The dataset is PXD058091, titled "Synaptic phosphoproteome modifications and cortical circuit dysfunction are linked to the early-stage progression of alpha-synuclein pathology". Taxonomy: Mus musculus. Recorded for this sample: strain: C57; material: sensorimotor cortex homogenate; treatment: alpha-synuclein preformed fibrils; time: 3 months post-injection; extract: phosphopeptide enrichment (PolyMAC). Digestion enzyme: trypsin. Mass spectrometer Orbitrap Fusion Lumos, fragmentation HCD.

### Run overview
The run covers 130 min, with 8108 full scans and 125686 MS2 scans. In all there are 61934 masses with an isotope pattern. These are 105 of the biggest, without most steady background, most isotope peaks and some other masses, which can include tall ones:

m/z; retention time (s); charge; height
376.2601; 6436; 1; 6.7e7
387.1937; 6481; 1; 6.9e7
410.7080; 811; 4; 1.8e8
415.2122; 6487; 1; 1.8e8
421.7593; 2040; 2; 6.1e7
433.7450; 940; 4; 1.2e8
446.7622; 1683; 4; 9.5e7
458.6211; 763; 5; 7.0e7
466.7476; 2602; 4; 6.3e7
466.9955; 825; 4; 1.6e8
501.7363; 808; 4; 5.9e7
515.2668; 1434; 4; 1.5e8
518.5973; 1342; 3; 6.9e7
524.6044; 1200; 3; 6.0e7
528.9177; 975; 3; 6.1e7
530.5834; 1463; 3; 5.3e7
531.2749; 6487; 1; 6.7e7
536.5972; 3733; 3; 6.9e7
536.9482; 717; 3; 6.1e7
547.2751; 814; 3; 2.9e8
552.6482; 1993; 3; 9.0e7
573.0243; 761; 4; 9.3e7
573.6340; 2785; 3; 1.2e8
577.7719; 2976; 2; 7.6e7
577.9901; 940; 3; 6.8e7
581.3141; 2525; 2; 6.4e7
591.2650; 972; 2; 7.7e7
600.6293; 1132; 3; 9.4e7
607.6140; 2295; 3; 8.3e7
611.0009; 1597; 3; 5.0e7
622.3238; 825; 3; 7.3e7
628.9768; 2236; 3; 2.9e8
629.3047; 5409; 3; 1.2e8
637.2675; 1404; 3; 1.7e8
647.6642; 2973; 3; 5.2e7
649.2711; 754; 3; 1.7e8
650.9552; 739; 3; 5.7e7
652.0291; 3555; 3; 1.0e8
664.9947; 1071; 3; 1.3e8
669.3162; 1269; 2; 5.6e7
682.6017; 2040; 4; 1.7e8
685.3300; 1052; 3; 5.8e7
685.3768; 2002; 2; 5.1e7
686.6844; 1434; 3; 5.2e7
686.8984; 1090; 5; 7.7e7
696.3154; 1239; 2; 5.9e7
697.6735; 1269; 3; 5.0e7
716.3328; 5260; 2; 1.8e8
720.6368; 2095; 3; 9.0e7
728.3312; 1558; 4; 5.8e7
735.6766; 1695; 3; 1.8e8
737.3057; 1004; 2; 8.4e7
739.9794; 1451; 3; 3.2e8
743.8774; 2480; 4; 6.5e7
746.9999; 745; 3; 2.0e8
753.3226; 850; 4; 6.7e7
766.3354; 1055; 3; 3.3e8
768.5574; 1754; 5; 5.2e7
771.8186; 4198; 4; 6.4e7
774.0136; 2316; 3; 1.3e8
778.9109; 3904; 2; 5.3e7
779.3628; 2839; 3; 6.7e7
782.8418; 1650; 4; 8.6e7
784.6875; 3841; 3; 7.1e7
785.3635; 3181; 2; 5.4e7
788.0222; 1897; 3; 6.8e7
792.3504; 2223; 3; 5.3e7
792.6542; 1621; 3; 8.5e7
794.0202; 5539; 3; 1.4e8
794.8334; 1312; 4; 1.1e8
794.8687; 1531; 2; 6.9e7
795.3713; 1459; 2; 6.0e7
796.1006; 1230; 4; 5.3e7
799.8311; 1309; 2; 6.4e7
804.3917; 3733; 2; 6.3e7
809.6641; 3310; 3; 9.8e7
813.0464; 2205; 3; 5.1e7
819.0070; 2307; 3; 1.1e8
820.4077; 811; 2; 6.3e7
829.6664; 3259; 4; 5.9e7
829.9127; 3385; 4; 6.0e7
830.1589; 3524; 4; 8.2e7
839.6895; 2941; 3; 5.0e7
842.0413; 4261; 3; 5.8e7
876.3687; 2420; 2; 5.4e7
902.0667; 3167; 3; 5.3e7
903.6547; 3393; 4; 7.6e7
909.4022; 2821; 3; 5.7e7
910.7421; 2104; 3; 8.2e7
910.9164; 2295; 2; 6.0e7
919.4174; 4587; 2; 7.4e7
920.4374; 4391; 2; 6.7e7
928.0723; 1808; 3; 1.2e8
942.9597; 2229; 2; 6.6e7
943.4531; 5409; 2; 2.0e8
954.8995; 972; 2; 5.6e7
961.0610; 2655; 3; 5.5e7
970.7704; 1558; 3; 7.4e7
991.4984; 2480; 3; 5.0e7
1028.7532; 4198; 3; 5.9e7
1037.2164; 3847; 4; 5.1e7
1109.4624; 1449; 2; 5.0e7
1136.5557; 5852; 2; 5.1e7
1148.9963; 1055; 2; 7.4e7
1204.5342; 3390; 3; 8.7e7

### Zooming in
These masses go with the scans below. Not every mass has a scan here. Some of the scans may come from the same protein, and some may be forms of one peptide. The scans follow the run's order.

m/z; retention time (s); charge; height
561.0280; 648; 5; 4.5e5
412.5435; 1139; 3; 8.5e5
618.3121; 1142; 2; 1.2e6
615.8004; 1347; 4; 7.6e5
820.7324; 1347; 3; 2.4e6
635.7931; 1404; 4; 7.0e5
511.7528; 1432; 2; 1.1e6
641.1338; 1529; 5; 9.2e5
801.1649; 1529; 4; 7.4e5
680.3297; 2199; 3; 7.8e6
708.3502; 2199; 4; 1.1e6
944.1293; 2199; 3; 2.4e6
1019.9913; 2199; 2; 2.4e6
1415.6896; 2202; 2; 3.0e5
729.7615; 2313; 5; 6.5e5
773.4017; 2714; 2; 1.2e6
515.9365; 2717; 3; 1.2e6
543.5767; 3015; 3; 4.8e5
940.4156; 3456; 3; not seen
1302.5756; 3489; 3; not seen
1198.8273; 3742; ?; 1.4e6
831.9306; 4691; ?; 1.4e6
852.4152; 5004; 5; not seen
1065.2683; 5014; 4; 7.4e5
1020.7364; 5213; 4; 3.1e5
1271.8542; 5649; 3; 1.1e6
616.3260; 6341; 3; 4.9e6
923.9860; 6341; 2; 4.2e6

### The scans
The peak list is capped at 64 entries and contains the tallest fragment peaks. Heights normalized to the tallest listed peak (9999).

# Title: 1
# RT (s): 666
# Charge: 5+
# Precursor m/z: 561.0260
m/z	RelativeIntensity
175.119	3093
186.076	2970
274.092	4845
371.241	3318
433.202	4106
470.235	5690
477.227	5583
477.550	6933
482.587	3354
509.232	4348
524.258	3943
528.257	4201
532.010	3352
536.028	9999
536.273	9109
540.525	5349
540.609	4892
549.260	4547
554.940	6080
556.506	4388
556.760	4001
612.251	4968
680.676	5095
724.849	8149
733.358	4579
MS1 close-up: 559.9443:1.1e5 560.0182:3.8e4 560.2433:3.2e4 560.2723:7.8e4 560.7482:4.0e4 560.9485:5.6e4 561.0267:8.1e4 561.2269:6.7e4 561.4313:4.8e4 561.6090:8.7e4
Proposed sequence: no reliable match

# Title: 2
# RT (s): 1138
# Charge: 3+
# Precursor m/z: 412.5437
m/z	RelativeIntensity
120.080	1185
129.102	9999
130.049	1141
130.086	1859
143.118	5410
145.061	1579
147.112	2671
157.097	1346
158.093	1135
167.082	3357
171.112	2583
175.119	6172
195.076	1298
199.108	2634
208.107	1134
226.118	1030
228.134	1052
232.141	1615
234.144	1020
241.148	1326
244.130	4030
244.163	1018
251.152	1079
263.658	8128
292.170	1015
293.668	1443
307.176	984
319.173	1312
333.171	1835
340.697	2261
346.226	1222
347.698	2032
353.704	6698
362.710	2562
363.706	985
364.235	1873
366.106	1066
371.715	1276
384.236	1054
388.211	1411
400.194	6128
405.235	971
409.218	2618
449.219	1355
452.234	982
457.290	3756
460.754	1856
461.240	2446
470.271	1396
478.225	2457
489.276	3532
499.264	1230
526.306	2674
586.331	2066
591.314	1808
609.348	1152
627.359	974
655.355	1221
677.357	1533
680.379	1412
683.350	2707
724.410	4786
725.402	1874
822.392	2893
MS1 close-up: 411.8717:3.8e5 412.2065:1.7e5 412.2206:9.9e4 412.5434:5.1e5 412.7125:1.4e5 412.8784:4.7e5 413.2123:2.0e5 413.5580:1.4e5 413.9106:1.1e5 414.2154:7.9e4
Proposed sequence: SGVAVPTS[Phospho]PKGR
Confidence: 0.99
Protein: Programmed cell death protein 4 (Pdcd4, Q61823)
Peak labels: y5-H3PO4++ = 263.658; y1 = 175.119; y7-H3PO4 = 724.410; b3 = 244.130; y4 = 457.290; y7 = 822.392; y5-H3PO4 = 526.306; y7-H3PO4++ = 362.710; y2 = 232.141; b2 = 145.061; y1-NH3 = 158.093; int PTS[Phospho] = 366.106; int GVA = 228.134; b3-H2O = 226.118; y6-H3PO4 = 627.359

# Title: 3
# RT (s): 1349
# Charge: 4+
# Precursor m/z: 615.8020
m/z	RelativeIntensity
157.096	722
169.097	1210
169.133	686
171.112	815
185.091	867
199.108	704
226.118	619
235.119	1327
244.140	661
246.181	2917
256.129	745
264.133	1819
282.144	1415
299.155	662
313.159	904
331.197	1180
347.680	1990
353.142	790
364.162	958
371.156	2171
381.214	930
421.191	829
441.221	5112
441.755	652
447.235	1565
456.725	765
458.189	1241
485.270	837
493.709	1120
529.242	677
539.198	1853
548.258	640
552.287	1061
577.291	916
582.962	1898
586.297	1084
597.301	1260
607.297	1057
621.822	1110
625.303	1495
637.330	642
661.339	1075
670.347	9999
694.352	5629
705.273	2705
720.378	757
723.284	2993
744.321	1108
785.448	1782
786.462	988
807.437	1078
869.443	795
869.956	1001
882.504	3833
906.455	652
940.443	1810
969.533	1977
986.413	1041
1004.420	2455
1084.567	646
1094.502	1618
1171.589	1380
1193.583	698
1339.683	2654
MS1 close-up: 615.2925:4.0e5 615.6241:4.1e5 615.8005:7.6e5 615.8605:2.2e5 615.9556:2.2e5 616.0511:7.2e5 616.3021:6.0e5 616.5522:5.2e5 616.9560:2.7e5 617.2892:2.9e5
Proposed sequence: RSS[Phospho]QPSPTTVPASDSPPAKQDVK
Confidence: 0.90
Runners-up: RS[Phospho]SQPSPTTVPASDSPPAKQDVK (0.10)
Protein: MAP7 domain-containing protein 1 (Map7d1, A2AJI0)
Peak labels (best match): y13++ = 670.347; b4-H3PO4 = 441.221; y8 = 882.504; b6 = 723.284; y2 = 246.181; b6-H2O = 705.273; y13 = 1339.683; b9-H2O = 1004.420; int PASD = 371.156; y9 = 969.533; b4 = 539.198; int PSP-H2O = 264.133; y7 = 785.448; y13+++ = 447.235; b6-H3PO4 = 625.303; int PSP = 282.144; y11 = 1171.589; int PASDS = 458.189; int PA = 169.097; y12++ = 621.822; y11++ = 586.297; y13-H2O++ = 661.339; y11-H2O++ = 577.291; b3-H3PO4 = 313.159; int PS = 185.091; y9++ = 485.270; int PT-CO = 171.112; y17++ = 869.443; b6-H2O++ = 353.142; int PAS = 256.129; int PS-CO = 157.096; int PT = 199.108; b2 = 244.140; y8++ = 441.755; y10 = 1084.567; int PPAKQD = 637.330; int QP = 226.118

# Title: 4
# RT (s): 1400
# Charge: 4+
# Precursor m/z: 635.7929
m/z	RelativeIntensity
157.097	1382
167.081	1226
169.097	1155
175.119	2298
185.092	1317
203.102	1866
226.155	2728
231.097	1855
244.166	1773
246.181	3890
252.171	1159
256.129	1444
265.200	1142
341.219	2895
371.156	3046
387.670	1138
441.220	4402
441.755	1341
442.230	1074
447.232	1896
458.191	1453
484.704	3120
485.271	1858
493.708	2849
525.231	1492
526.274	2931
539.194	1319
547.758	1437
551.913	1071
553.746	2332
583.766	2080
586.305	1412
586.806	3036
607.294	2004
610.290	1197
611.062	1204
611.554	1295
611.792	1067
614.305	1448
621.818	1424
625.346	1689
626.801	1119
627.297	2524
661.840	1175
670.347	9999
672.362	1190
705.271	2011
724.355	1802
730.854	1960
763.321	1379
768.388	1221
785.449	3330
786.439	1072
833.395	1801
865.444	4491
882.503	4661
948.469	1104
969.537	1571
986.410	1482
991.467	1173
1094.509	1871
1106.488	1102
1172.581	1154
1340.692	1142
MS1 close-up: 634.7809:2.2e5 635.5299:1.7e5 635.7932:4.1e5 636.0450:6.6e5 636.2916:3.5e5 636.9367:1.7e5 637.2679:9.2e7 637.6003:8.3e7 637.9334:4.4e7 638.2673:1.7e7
Proposed sequence: RSS[Phospho]QPS[Phospho]PTTVPASDSPPAKQDVK
Confidence: 0.45
Runners-up: RS[Phospho]SQPS[Phospho]PTTVPASDSPPAKQDVK (0.35)
Protein: MAP7 domain-containing protein 1 (Map7d1, A2AJI0)
Peak labels (best match): y13++ = 670.347; y8 = 882.503; b4-H3PO4 = 441.220; y2 = 246.181; y7 = 785.449; int PASD = 371.156; b6-H3PO4 = 705.271; y13+++ = 447.232; y9++ = 485.271; y9 = 969.537; int PAS = 256.129; y12++ = 621.818; y11++ = 586.305; y8++ = 441.755; b4 = 539.194

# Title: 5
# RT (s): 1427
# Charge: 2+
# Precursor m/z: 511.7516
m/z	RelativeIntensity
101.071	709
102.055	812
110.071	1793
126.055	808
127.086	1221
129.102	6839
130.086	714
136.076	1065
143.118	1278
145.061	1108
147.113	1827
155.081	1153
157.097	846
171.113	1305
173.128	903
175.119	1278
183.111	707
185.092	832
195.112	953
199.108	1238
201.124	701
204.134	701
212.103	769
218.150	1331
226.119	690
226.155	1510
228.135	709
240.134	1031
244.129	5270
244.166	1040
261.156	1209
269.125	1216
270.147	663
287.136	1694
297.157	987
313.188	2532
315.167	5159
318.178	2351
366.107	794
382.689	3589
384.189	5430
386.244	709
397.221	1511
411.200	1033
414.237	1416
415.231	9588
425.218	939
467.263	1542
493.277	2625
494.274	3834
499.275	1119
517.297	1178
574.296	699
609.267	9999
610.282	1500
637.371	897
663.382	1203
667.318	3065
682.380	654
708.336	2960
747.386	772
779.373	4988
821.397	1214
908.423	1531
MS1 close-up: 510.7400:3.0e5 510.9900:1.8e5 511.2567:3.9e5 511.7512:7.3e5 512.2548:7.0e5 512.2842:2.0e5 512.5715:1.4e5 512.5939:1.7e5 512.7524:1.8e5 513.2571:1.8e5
Against scan 2, the neutral mass is about 213.12 Da lighter. The peaks in common include that scan's b2 and b3. Moved by the same mass: scan 2's y4 to 244.166 (y2 here), y7 to 609.267 (y5 here).
Proposed sequence: SGVAVPTS[Phospho]PK
Confidence: 0.98
Protein: Programmed cell death protein 4 (Pdcd4, Q61823)
Peak labels: y5 = 609.267; y1-H2O = 129.102; b3 = 244.129; b4 = 315.167; y7 = 779.373; y6 = 708.336; b6-H2O = 493.277; y3-H3PO4 = 313.188; y1 = 147.113; y2-H2O = 226.155; b5 = 414.237; b2 = 145.061; y2 = 244.166; b4-H2O = 297.157; int PTS[Phospho] = 366.107; y1-NH3 = 130.086; int GVA = 228.135; a5 = 386.244; b3-H2O = 226.119

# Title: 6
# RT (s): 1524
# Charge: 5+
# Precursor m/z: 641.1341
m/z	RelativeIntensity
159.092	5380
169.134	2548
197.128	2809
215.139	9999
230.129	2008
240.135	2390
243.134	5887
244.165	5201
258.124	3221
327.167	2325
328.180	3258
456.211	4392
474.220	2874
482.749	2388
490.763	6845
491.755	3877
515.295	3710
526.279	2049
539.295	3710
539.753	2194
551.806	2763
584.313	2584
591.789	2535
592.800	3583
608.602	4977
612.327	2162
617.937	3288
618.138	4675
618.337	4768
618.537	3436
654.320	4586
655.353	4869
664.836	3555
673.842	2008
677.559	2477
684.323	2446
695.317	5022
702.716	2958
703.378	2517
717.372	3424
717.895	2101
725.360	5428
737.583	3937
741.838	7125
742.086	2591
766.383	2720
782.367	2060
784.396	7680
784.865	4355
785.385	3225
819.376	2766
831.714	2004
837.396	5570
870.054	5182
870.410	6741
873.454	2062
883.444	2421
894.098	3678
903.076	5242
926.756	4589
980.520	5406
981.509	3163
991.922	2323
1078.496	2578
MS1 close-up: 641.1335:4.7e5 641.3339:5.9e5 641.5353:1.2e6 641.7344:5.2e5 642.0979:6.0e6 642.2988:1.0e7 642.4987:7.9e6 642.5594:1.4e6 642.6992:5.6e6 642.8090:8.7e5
Proposed sequence: ESKEPTQKPSPHPVKPLTAAPVEAS[Phospho]PDRK
Confidence: 0.90
Protein: Rab11 family-interacting protein 5 (Rab11fip5, Q8R361)
Peak labels: y7-H3PO4 = 784.396; y9-H3PO4++ = 490.763; y9-H3PO4 = 980.520; y6-H3PO4 = 655.353; b4-H2O = 456.211; y4 = 515.295; b12-H2O++ = 664.836; y6-H3PO4++ = 328.180; b4 = 474.220; y14++ = 766.383; y5-H3PO4 = 584.313; y9 = 1078.496; int AAP = 240.135; b3-H2O = 327.167; y9++ = 539.753; y12-H3PO4++ = 612.327; b7-H2O = 782.367; y10-H3PO4++ = 526.279; b12++ = 673.842

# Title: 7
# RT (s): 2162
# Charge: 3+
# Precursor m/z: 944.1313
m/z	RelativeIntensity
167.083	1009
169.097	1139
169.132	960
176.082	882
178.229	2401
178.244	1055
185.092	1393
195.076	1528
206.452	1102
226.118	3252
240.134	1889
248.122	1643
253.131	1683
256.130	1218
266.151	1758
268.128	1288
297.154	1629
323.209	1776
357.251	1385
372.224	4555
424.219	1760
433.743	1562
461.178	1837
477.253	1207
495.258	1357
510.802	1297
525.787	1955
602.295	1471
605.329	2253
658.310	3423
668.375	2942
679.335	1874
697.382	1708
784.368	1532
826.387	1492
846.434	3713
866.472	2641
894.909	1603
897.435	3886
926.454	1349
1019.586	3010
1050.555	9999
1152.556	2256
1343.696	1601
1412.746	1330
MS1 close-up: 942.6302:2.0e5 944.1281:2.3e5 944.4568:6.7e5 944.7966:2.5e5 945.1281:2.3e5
Proposed sequence: AAEEKEPAAPASPAPS[Phospho]PVPSPTPAQPQK
Confidence: 0.90
Protein: MAP7 domain-containing protein 1 (Map7d1, A2AJI0)
Peak labels: y10 = 1050.555; y3 = 372.224; b9 = 897.435; b6 = 658.310; int QP = 226.118; y6 = 668.375; y8 = 866.472; b12 = 1152.556; y10++ = 525.787; int PAA = 240.134; int PS[Phospho]PV = 461.178; int PASPA = 424.219; int PAP = 266.151; int PAQ = 297.154; y8++ = 433.743; b8 = 826.387; int SP = 185.092; int PTPAQ = 495.258; y14-H3PO4 = 1412.746; b5-H2O++ = 256.130; y9++ = 477.253; int PA = 169.097; int SP-H2O = 167.083

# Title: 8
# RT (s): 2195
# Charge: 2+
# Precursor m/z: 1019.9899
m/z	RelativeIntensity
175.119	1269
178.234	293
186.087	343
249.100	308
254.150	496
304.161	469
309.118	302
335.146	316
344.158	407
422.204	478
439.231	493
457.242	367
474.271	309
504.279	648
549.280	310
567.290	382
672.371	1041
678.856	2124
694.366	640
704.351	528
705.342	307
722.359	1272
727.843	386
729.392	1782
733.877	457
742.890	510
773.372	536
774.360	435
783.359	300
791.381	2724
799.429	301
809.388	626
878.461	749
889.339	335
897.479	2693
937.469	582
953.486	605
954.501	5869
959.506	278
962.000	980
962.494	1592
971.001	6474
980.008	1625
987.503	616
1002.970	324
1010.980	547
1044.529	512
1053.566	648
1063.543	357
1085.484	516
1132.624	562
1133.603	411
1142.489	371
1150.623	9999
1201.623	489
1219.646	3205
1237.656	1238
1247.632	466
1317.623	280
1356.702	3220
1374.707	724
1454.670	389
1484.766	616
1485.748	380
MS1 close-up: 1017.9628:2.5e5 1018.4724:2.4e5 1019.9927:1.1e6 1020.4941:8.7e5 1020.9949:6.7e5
Proposed sequence: GQGTLQHS[Phospho]PVGPAGPASIER
Confidence: 0.99
Protein: BetaCstF-64 variant 3 (Cstf2, B3V097)
Peak labels: y12 = 1150.623; precursor-H3PO4++ = 971.001; y10 = 954.501; y14-H3PO4 = 1356.702; y13-H3PO4 = 1219.646; b8-H3PO4 = 791.381; y9 = 897.479; y14-H3PO4++ = 678.856; y7 = 729.392; b7 = 722.359; y1 = 175.119; y6 = 672.371; y18-H3PO4++ = 878.461; y4 = 504.279; y11 = 1053.566; a7 = 694.366; y15-H3PO4 = 1484.766; b10-H3PO4 = 987.503; y10-NH3 = 937.469; y12-H2O = 1132.624; precursor-H2O++ = 1010.980; b7-H2O = 704.351; b10 = 1085.484; b11-H3PO4 = 1044.529; y15-H3PO4++ = 742.890; int PVG = 254.150; b5-H2O = 439.231; y2 = 304.161; y12-NH3 = 1133.603; b4 = 344.158; y14 = 1454.670; y14++ = 727.843; b6-H2O = 567.290; b11 = 1142.489; b5 = 457.242; b2 = 186.087; b7-NH3 = 705.342; y16-H3PO4++ = 799.429; y15-NH3++ = 783.359; y13 = 1317.623

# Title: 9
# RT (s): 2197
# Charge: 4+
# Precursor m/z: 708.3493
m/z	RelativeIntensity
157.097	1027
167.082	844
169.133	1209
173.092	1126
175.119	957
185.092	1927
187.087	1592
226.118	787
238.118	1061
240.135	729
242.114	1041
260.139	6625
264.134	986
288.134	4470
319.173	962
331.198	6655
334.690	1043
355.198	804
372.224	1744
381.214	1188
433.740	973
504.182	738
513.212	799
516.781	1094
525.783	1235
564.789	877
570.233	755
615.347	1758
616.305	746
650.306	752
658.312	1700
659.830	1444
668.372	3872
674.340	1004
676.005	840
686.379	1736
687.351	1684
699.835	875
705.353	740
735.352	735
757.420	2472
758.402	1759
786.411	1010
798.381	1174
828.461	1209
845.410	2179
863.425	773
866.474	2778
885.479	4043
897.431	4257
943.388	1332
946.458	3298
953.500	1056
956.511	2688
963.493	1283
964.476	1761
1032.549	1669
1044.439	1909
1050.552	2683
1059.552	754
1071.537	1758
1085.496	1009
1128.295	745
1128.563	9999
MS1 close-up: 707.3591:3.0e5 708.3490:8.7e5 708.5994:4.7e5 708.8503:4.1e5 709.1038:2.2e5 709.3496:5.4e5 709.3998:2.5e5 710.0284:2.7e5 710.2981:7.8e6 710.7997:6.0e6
Same neutral mass as scan 7, at another charge. A modification may sit on another residue here, which would move the fragments between the two sites. Recurring here: scan 7's b9, y3, y6, y8, y8++, y10 and y10++.
Proposed sequence: AAEEKEPAAPAS[Phospho]PAPSPVPSPTPAQPQK
Confidence: 0.75
Runners-up: AAEEKEPAAPASPAPS[Phospho]PVPSPTPAQPQK (0.15)
Protein: MAP7 domain-containing protein 1 (Map7d1, A2AJI0)
Peak labels (best match): b9 = 897.431; y6 = 668.372; y8 = 866.474; y10 = 1050.552; y3 = 372.224; y10-H2O = 1032.549; y10++ = 525.783; int PSPV = 381.214; y10-H2O++ = 516.781; y9 = 953.500; y6++ = 334.690; y8++ = 433.740; y3-NH3 = 355.198; b13-H3PO4++ = 616.305; int PAS[Phospho]PA = 504.182; int PAA = 240.135

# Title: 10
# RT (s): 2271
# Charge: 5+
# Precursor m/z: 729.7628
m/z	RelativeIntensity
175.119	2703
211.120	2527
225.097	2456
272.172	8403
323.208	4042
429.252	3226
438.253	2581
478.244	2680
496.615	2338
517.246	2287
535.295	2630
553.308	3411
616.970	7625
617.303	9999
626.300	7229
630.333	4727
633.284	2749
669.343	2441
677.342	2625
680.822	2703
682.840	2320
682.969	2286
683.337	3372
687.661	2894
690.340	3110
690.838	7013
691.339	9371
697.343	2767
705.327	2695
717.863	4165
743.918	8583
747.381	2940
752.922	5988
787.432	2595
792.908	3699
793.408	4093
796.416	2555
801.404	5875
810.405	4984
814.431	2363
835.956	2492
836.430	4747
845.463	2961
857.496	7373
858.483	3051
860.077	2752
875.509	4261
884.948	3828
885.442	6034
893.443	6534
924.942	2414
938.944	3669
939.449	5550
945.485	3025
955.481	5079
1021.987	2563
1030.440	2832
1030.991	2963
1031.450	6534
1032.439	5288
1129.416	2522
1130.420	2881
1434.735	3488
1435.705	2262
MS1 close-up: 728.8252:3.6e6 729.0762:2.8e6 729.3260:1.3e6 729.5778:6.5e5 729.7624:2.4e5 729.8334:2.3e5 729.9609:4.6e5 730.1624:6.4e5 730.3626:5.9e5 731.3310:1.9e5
Proposed sequence: ARPSSPSTTWHRPASPC[Carbamidomethyl]PSPGPGHALPPKPPS[Phospho]PR
Confidence: 0.90
Protein: MAP7 domain-containing protein 1 (Map7d1, A2AJI0)
Peak labels: y15-H3PO4++ = 743.918; y2 = 272.172; y8-H3PO4 = 857.496; b17+++ = 626.300; b9 = 885.442; b15-H2O++ = 801.404; b17++ iso1 = 939.449; y8 = 955.481; b15++ = 810.405; y16++ = 836.430; y15++ iso1 = 793.408; int PPK = 323.208; y17++ = 884.948; y15++ = 792.908; b17++ = 938.944; b7 = 683.337; y8-H3PO4++ = 429.252; b19++ = 1030.991; b19+++ = 687.661; y5 = 633.284; y1 = 175.119; y8++ = 478.244; y5-H3PO4 = 535.295; y16-H3PO4++ = 787.432; y4-H3PO4 = 438.253; b19-H2O++ = 1021.987; b2-NH3 = 211.120; y17-H3PO4++ = 835.956; b12++ = 682.840

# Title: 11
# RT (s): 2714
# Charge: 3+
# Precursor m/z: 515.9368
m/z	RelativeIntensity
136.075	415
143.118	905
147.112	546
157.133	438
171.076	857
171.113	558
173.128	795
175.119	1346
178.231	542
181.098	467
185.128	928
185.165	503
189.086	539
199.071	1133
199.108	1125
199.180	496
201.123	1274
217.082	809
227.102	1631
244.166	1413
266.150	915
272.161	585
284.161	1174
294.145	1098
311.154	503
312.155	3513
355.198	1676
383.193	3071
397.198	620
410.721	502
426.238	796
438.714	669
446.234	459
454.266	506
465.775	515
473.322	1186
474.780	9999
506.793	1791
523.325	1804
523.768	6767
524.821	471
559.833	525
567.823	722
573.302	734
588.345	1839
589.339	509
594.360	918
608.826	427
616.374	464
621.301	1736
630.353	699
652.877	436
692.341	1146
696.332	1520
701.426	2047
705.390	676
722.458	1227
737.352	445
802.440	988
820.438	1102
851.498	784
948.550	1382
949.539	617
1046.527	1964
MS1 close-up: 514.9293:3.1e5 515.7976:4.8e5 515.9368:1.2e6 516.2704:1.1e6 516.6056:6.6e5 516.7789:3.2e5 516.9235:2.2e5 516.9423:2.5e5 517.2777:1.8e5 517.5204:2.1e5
Proposed sequence: ESIAVPEKAPIS[Phospho]PK
Confidence: 0.99
Protein: Isoform 4 of Microtubule-actin cross-linking factor 1, isoforms 1/2/3/4 (Macf1, Q9QXZ0-4)
Peak labels: y9-H3PO4++ = 474.780; y9++ = 523.768; b3-H2O = 312.155; b4-H2O = 383.193; y9 = 1046.527; y5-H3PO4 = 523.325; y5 = 621.301; int PEK = 355.198; int PE = 227.102; y2 = 244.166; y9-H3PO4 = 948.550; int SI = 201.123; y7-H3PO4 = 722.458; y6 = 692.341; b2-H2O = 199.071; int PE-CO = 199.108; y7 = 820.438; int IA = 185.128; y6-H3PO4 = 594.360; int AV-CO = 143.118; b2 = 217.082; int PEKA = 426.238; int SI-CO = 173.128; y8-H3PO4 = 851.498; y10++ = 573.302; int SIA = 272.161; int AV = 171.113; y1 = 147.112; a2 = 189.086; y11-H3PO4++ = 559.833; int VPEK = 454.266; y5++ = 311.154; y7++ = 410.721; y12-H3PO4++ = 616.374; int IA-CO = 157.133; y11++ = 608.826

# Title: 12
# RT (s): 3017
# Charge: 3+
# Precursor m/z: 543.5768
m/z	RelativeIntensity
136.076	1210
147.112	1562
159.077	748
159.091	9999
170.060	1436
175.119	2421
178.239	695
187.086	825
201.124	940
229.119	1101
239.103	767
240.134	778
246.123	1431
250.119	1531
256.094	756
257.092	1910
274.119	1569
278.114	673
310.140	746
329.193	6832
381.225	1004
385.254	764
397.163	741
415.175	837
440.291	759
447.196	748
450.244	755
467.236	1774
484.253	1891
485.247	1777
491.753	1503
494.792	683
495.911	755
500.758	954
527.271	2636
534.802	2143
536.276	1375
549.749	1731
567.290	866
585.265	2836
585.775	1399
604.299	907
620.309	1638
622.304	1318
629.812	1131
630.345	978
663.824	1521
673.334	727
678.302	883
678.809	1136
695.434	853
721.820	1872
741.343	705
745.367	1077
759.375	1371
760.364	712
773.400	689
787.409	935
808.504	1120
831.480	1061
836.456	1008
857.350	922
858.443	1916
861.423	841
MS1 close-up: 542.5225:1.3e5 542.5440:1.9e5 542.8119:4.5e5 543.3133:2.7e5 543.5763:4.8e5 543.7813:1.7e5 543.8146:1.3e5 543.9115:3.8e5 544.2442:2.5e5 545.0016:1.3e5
Proposed sequence: WSWAGALHHSS[Phospho]PGR
Confidence: 0.80
Runners-up: WSWAGALHHS[Phospho]SPGR (0.15)
Protein: MAP7 domain-containing protein 1 (Map7d1, A2AJI0)
Peak labels (best match): imm. W = 159.091; y3 = 329.193; y11++ = 585.265; y1 = 175.119; y13++ = 721.820; y5-H3PO4 = 485.247; y10++ = 549.749; b2 = 274.119; a2 = 246.123; y11-H3PO4++ = 536.276; y7-H3PO4 = 759.375; y6-H3PO4 = 622.304; b13-H3PO4++ = 678.809; y10-H3PO4++ = 500.758; y7 = 857.350; y12++ = 678.302

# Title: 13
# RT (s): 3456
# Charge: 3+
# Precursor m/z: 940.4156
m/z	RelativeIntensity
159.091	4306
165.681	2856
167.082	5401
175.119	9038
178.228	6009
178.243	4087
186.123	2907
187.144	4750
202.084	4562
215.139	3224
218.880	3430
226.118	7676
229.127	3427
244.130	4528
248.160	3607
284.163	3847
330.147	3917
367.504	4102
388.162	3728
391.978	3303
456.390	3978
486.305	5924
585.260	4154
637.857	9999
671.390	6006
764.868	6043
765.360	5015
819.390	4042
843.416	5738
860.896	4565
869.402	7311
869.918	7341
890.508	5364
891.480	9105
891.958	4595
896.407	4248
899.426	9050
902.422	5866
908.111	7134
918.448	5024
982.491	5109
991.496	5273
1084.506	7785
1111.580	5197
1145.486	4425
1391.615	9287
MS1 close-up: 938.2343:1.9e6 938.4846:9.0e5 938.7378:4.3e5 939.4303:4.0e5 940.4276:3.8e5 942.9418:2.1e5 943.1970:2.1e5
Proposed sequence: none found

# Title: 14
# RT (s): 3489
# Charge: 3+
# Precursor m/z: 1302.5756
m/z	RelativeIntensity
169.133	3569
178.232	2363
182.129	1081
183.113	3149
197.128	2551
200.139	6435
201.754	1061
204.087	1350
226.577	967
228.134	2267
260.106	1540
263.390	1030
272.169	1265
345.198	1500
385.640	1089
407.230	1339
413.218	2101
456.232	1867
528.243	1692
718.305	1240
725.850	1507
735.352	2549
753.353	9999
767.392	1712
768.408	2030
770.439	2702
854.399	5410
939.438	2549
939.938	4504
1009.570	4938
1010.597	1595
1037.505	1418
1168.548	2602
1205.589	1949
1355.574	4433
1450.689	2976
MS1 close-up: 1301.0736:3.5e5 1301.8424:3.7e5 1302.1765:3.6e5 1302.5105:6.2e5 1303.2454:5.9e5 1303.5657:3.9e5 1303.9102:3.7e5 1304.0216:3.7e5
Proposed sequence: QVPVMQGAGMQGASMQGGSQPGGFS[Phospho]PGQSQVTPQDHEK
Confidence: 0.55
Protein: BetaCstF-64 variant 3 (Cstf2, B3V097), if the peptide is right
Peak labels: y6 = 753.353; a2 = 200.139; y7 = 854.399; y18-H3PO4++ iso1 = 939.938; int VP-CO = 169.133; y13 = 1450.689; y10 = 1168.548; int VP = 197.128; y18-H3PO4++ = 939.438; b2 = 228.134; y3 = 413.218; y4 = 528.243; int MQ = 260.106; y13++ = 725.850; b4-NH3 = 407.230

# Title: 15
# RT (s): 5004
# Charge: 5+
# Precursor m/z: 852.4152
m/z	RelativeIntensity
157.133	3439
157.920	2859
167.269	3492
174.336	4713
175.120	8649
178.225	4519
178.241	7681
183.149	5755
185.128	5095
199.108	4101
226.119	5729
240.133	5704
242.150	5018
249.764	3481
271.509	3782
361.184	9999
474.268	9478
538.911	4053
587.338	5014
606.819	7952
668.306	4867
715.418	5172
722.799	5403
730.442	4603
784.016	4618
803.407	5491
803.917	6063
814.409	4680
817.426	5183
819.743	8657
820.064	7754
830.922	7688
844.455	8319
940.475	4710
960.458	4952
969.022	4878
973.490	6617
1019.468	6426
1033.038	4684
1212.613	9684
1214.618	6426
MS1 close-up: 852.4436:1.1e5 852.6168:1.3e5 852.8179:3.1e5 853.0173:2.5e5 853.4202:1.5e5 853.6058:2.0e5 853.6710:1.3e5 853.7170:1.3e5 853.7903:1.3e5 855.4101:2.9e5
Proposed sequence: IALALNKVDGPDVALKDSDQVAQSDGEES[Phospho]PAAEEQLLGER
Confidence: 0.30
Runners-up: IALALNKVDGPDVALKDS[Phospho]DQVAQSDGEESPAAEEQLLGER (0.20); IALALNKVDGPDVALKDSDQVAQS[Phospho]DGEESPAAEEQLLGER (0.10)
Protein: Protein transport protein Sec31A (Sec31a, Q3UPL0), if the peptide is right
Peak labels (best match): y3 = 361.184; y11 = 1212.613; y4 = 474.268; y1 = 175.120; y7 = 844.455; y11++ = 606.819; y8 = 973.490; int PAA = 240.133; y6 = 715.418; b2 = 185.128; a2 = 157.133

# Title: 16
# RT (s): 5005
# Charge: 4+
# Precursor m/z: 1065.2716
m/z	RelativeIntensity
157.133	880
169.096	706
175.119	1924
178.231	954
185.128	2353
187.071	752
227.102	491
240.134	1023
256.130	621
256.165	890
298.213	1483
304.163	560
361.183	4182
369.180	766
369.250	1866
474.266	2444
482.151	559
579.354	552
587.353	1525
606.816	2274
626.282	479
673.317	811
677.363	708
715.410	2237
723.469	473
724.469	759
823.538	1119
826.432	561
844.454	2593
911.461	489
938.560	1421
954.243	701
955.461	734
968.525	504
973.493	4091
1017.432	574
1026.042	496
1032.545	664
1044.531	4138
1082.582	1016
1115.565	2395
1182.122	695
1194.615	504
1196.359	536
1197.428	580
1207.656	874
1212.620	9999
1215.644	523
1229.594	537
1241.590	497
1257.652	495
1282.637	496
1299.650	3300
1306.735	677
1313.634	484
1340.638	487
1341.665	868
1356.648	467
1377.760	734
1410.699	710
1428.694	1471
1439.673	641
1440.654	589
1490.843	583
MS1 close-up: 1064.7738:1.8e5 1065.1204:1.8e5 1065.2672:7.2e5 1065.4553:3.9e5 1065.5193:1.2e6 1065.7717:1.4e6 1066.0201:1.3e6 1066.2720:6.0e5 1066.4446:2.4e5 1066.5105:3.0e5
Proposed sequence: IALALNKVDGPDVALKDSDQVAQS[Phospho]DGEESPAAEEQLLGER
Confidence: 0.90
Runners-up: IALALNKVDGPDVALKDS[Phospho]DQVAQSDGEESPAAEEQLLGER (0.05)
Protein: Protein transport protein Sec31A (Sec31a, Q3UPL0)
Peak labels (best match): y11 = 1212.620; y3 = 361.183; y9 = 1044.531; y8 = 973.493; y12 = 1299.650; y7 = 844.454; y4 = 474.266; y10 = 1115.565; b2 = 185.128; y11++ = 606.816; y6 = 715.410; y1 = 175.119; b4 = 369.250; y5 = 587.353; b3 = 298.213; y13 = 1428.694; b9 = 938.560; b8 = 823.538; int PAA = 240.134; int ALA = 256.165; a2 = 157.133; b12 = 1207.656; b7 = 724.469; int GE = 187.071; b14 = 1377.760; y13-H2O = 1410.699; int PA = 169.096; b13 = 1306.735; b20++ = 1032.545; int SPA = 256.130; b15 = 1490.843; y7-H2O = 826.432; y2 = 304.163; b6-NH3 = 579.354; y11-H2O = 1194.615; b19++ = 968.525; y12-NH3 = 1282.637; b25-H2O++ = 1313.634; int PAAEEQ = 626.282

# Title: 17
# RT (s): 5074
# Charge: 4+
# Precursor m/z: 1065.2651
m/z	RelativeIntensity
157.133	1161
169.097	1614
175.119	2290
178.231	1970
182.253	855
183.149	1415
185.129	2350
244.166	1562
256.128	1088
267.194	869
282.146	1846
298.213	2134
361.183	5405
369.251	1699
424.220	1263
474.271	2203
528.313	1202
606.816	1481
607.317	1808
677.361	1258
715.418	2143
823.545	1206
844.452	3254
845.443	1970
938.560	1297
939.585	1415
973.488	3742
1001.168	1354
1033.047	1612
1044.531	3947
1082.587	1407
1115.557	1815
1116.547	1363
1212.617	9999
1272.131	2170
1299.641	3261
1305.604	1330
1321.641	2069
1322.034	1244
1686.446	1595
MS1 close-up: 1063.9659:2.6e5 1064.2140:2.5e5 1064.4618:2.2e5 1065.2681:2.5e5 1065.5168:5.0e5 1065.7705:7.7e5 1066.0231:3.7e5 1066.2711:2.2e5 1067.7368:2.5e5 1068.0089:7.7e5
Proposed sequence: IALALNKVDGPDVALKDSDQVAQS[Phospho]DGEESPAAEEQLLGER
Confidence: 0.40
Runners-up: IALALNKVDGPDVALKDS[Phospho]DQVAQSDGEESPAAEEQLLGER (0.35); IALALNKVDGPDVALKDSDQVAQSDGEES[Phospho]PAAEEQLLGER (0.15)
Protein: Protein transport protein Sec31A (Sec31a, Q3UPL0)
Peak labels (best match): y11 = 1212.617; y3 = 361.183; y9 = 1044.531; y8 = 973.488; y12 = 1299.641; y7 = 844.452; b2 = 185.129; y1 = 175.119; y4 = 474.271; y6 = 715.418; b3 = 298.213; y10 = 1115.557; y11++ iso1 = 607.317; b4 = 369.251; int PA = 169.097; y11++ = 606.816; b9 = 938.560; b8 = 823.545; a2 = 157.133; int SPA = 256.128

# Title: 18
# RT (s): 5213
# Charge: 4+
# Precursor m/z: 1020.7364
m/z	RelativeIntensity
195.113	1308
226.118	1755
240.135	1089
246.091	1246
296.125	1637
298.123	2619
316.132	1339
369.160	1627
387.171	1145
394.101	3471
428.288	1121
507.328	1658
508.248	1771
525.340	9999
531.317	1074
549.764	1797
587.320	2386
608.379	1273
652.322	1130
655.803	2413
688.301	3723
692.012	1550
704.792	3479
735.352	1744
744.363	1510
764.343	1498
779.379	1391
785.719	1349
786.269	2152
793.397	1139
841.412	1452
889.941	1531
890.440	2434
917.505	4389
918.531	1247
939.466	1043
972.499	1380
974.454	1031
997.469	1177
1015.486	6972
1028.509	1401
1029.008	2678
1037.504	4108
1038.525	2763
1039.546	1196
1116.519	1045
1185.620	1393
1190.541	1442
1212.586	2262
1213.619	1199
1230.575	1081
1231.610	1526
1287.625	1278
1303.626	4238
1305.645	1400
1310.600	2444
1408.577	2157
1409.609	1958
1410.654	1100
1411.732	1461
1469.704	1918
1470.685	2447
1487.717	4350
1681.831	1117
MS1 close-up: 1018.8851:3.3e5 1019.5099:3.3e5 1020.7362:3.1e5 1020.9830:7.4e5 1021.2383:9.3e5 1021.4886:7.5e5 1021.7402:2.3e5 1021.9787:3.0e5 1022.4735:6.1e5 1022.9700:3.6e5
Proposed sequence: IPQEPRPSPEGDPSPPPPPTPMSALVPDT[Phospho]PPDT[Phospho]PPALK
Confidence: 0.90
Protein: MAP7 domain-containing protein 1 (Map7d1, A2AJI0)
Peak labels: y5 = 525.340; y9 = 1015.486; y9-H3PO4 = 917.505; b14 = 1487.717; b12 = 1303.626; b20++ = 1037.504; y12++ = 704.792; int PDT[Phospho] = 394.101; b20-NH3++ = 1029.008; int PMS-H2O = 298.123; b14-NH3 = 1470.685; y12-H3PO4 = 1310.600; b17++ iso1 = 890.440; y12-H3PO4++ = 655.803; int PPPPPT = 587.320; y12 = 1408.577; b14-H2O = 1469.704; y10-H3PO4++ = 549.764; y9++ = 508.248; int PQ = 226.118; b14-H2O++ = 735.352; b17++ = 889.941; b14++ = 744.363; b16++ = 841.412; b20-H2O++ = 1028.509; int PMS = 316.132; int PP = 195.113; y6-H3PO4 = 608.379; y9-H2O = 997.469; int PMSA = 387.171; b12++ = 652.322; y4 = 428.288; b16 = 1681.831

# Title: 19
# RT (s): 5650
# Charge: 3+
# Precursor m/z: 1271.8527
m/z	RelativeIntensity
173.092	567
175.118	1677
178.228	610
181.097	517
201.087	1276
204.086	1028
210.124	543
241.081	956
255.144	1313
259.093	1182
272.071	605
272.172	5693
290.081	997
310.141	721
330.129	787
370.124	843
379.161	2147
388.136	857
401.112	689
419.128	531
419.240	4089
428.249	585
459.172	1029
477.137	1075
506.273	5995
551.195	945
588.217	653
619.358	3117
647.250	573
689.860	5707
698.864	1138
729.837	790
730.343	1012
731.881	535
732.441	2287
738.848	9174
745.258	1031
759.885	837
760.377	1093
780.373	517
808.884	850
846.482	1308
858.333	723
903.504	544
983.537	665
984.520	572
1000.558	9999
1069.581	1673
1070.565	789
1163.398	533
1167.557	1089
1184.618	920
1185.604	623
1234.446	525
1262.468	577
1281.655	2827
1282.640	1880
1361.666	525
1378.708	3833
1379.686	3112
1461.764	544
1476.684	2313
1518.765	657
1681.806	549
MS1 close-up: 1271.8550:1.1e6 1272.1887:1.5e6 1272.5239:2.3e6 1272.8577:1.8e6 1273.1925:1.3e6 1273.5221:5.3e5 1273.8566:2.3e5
Proposed sequence: AEEEEC[Carbamidomethyl]ENDGVGGSLLC[Carbamidomethyl]S[Phospho]YGTPPDS[Phospho]PGNLLSFPR
Confidence: 0.40
Runners-up: AEEEEC[Carbamidomethyl]ENDGVGGS[Phospho]LLC[Carbamidomethyl]SYGTPPDS[Phospho]PGNLLSFPR (0.25); AEEEEC[Carbamidomethyl]ENDGVGGSLLC[Carbamidomethyl]SY[Phospho]GTPPDS[Phospho]PGNLLSFPR (0.15); AEEEEC[Carbamidomethyl]ENDGVGGSLLC[Carbamidomethyl]SYGT[Phospho]PPDS[Phospho]PGNLLSFPR (0.15)
Protein: Phosphatidylinositol 5-phosphate 4-kinase type-2 beta (Pip4k2b, Q80XI4)
Peak labels (best match): y9 = 1000.558; y13++ = 738.848; y4 = 506.273; y13-H3PO4++ = 689.860; y2 = 272.172; y3 = 419.240; y13-H3PO4 = 1378.708; y5 = 619.358; y12-H3PO4 = 1281.655; y13 = 1476.684; y6 = 732.441; y1 = 175.118; y10-H3PO4 = 1069.581; y2-NH3 = 255.144; y7 = 846.482; b2 = 201.087; int EE = 259.093; y10 = 1167.557; int PPDS[Phospho] = 477.137; b4 = 459.172; y13-H2O++ iso1 = 730.343; int EC[Carbamidomethyl] = 290.081; int EE-H2O = 241.081; int EEE = 388.136; y15-H2O++ = 808.884; int EEE-H2O = 370.124; y13-H2O++ = 729.837; b3 = 330.129; int PPD = 310.141; y9-NH3 = 983.537; b5 = 588.217; int EC[Carbamidomethyl]-H2O = 272.071; int NLLS = 428.249; a2 = 173.092; y8 = 903.504; y3++ = 210.124; y14-H2O++ = 780.373

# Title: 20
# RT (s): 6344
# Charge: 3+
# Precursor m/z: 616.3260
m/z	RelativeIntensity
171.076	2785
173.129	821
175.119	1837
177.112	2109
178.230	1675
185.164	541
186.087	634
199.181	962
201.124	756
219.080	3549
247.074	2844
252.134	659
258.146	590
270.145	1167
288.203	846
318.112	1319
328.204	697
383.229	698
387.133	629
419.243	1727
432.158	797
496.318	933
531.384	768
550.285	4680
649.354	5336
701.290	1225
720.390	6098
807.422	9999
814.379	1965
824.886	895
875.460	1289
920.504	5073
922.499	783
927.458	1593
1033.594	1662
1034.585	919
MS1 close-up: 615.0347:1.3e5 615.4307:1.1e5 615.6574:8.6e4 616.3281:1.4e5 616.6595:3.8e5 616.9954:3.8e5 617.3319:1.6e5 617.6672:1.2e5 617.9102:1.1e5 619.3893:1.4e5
Proposed sequence: DMANPTALLLSAVMMLR
Confidence: 0.99
Protein: Isocitrate dehydrogenase [NAD] subunit alpha, mitochondrial (Idh3a, Q9D6R2)
Peak labels: y7 = 807.422; y6 = 720.390; y5 = 649.354; y8 = 920.504; y4 = 550.285; a2 = 219.080; b2 = 247.074; b8 = 814.379; y1 = 175.119; y3 = 419.243; y9 = 1033.594; b9 = 927.458; b3 = 318.112; b7 = 701.290; int PTA = 270.145; y2 = 288.203; int LS-CO = 173.129; b4 = 432.158; int LS = 201.124; int PTAL = 383.229; int PTA-H2O = 252.134; int AN = 186.087; int SAV = 258.146

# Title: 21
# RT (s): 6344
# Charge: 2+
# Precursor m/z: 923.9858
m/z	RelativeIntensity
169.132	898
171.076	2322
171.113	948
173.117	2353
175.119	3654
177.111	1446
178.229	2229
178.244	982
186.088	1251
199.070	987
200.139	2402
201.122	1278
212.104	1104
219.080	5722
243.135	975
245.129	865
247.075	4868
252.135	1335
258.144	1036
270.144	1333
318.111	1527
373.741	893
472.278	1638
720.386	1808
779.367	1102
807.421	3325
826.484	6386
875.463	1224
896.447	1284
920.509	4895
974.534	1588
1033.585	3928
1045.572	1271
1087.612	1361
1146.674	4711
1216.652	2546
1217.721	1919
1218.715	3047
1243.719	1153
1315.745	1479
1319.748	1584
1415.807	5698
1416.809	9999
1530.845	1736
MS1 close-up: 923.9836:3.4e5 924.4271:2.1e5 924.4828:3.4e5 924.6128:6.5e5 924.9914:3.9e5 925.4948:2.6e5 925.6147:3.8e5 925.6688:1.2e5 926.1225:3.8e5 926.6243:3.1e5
Same neutral mass as scan 20, at another charge and at about the same time. The peaks in common include that scan's b2, b3, y1, y6, y7, y8 and y9.
Proposed sequence: DMANPTALLLSAVMMLR
Confidence: 0.99
Protein: Isocitrate dehydrogenase [NAD] subunit alpha, mitochondrial (Idh3a, Q9D6R2)
Peak labels: a2 = 219.080; y13 = 1415.807; y8 = 920.509; b2 = 247.075; y10 = 1146.674; y9 = 1033.585; y1 = 175.119; y7 = 807.421; y11 = 1217.721; y6 = 720.386; b3 = 318.111; int PTA-H2O = 252.135; int PTA = 270.144; int LS = 201.122; int AN = 186.088; int NP = 212.104; int SAV = 258.144; int AV = 171.113

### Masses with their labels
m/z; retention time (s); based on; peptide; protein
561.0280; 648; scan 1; no label; -
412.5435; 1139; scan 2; SGVAVPTS[Phospho]PKGR; Pdcd4
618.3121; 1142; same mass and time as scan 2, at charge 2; SGVAVPTS[Phospho]PKGR; Pdcd4
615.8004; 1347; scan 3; RSS[Phospho]QPSPTTVPASDSPPAKQDVK (site uncertain); Map7d1
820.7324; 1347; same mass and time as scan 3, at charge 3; RSS[Phospho]QPSPTTVPASDSPPAKQDVK (site uncertain); Map7d1
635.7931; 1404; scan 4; RSS[Phospho]QPS[Phospho]PTTVPASDSPPAKQDVK (site uncertain); Map7d1
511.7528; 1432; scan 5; SGVAVPTS[Phospho]PK; Pdcd4
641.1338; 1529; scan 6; ESKEPTQKPSPHPVKPLTAAPVEAS[Phospho]PDRK; Rab11fip5
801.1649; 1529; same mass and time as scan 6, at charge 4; ESKEPTQKPSPHPVKPLTAAPVEAS[Phospho]PDRK; Rab11fip5
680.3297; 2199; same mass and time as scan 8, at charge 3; GQGTLQHS[Phospho]PVGPAGPASIER; Cstf2
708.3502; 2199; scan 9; AAEEKEPAAPAS[Phospho]PAPSPVPSPTPAQPQK (site uncertain); Map7d1
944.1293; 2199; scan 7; AAEEKEPAAPASPAPS[Phospho]PVPSPTPAQPQK; Map7d1
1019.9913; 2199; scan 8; GQGTLQHS[Phospho]PVGPAGPASIER; Cstf2
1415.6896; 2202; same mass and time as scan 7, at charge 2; AAEEKEPAAPASPAPS[Phospho]PVPSPTPAQPQK; Map7d1
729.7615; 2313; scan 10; ARPSSPSTTWHRPASPC[Carbamidomethyl]PSPGPGHALPPKPPS[Phospho]PR; Map7d1
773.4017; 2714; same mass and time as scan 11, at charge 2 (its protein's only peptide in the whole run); ESIAVPEKAPIS[Phospho]PK; Macf1 (rests on one peptide)
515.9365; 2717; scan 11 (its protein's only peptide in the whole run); ESIAVPEKAPIS[Phospho]PK; Macf1 (rests on one peptide)
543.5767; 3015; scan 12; WSWAGALHHSS[Phospho]PGR (site uncertain); Map7d1
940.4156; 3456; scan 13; no label; -
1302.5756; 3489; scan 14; QVPVMQGAGMQGASMQGGSQPGGFS[Phospho]PGQSQVTPQDHEK (uncertain); Cstf2, if the peptide is right
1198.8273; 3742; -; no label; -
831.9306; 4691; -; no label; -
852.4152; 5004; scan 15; IALALNKVDGPDVALKDSDQVAQSDGEES[Phospho]PAAEEQLLGER (only a guess); Sec31a, if the peptide is right
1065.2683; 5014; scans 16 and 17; IALALNKVDGPDVALKDSDQVAQS[Phospho]DGEESPAAEEQLLGER (site uncertain); Sec31a
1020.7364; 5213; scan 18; IPQEPRPSPEGDPSPPPPPTPMSALVPDT[Phospho]PPDT[Phospho]PPALK; Map7d1
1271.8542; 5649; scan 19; AEEEEC[Carbamidomethyl]ENDGVGGSLLC[Carbamidomethyl]S[Phospho]YGTPPDS[Phospho]PGNLLSFPR (site uncertain); Pip4k2b
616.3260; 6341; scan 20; DMANPTALLLSAVMMLR; Idh3a
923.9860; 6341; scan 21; DMANPTALLLSAVMMLR; Idh3a

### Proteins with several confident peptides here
- Scans 2 and 5: 2 peptides of Programmed cell death protein 4 (Pdcd4, Q61823). These scans cover residues 87-98 of its 469 residues.
- Scans 3, 4, 7, 9, 10, 12 and 18: 5 peptides of MAP7 domain-containing protein 1 (Map7d1, A2AJI0). These scans cover residues 21-58, 113-135, 233-246, 465-498 and 533-560 of its 846 residues.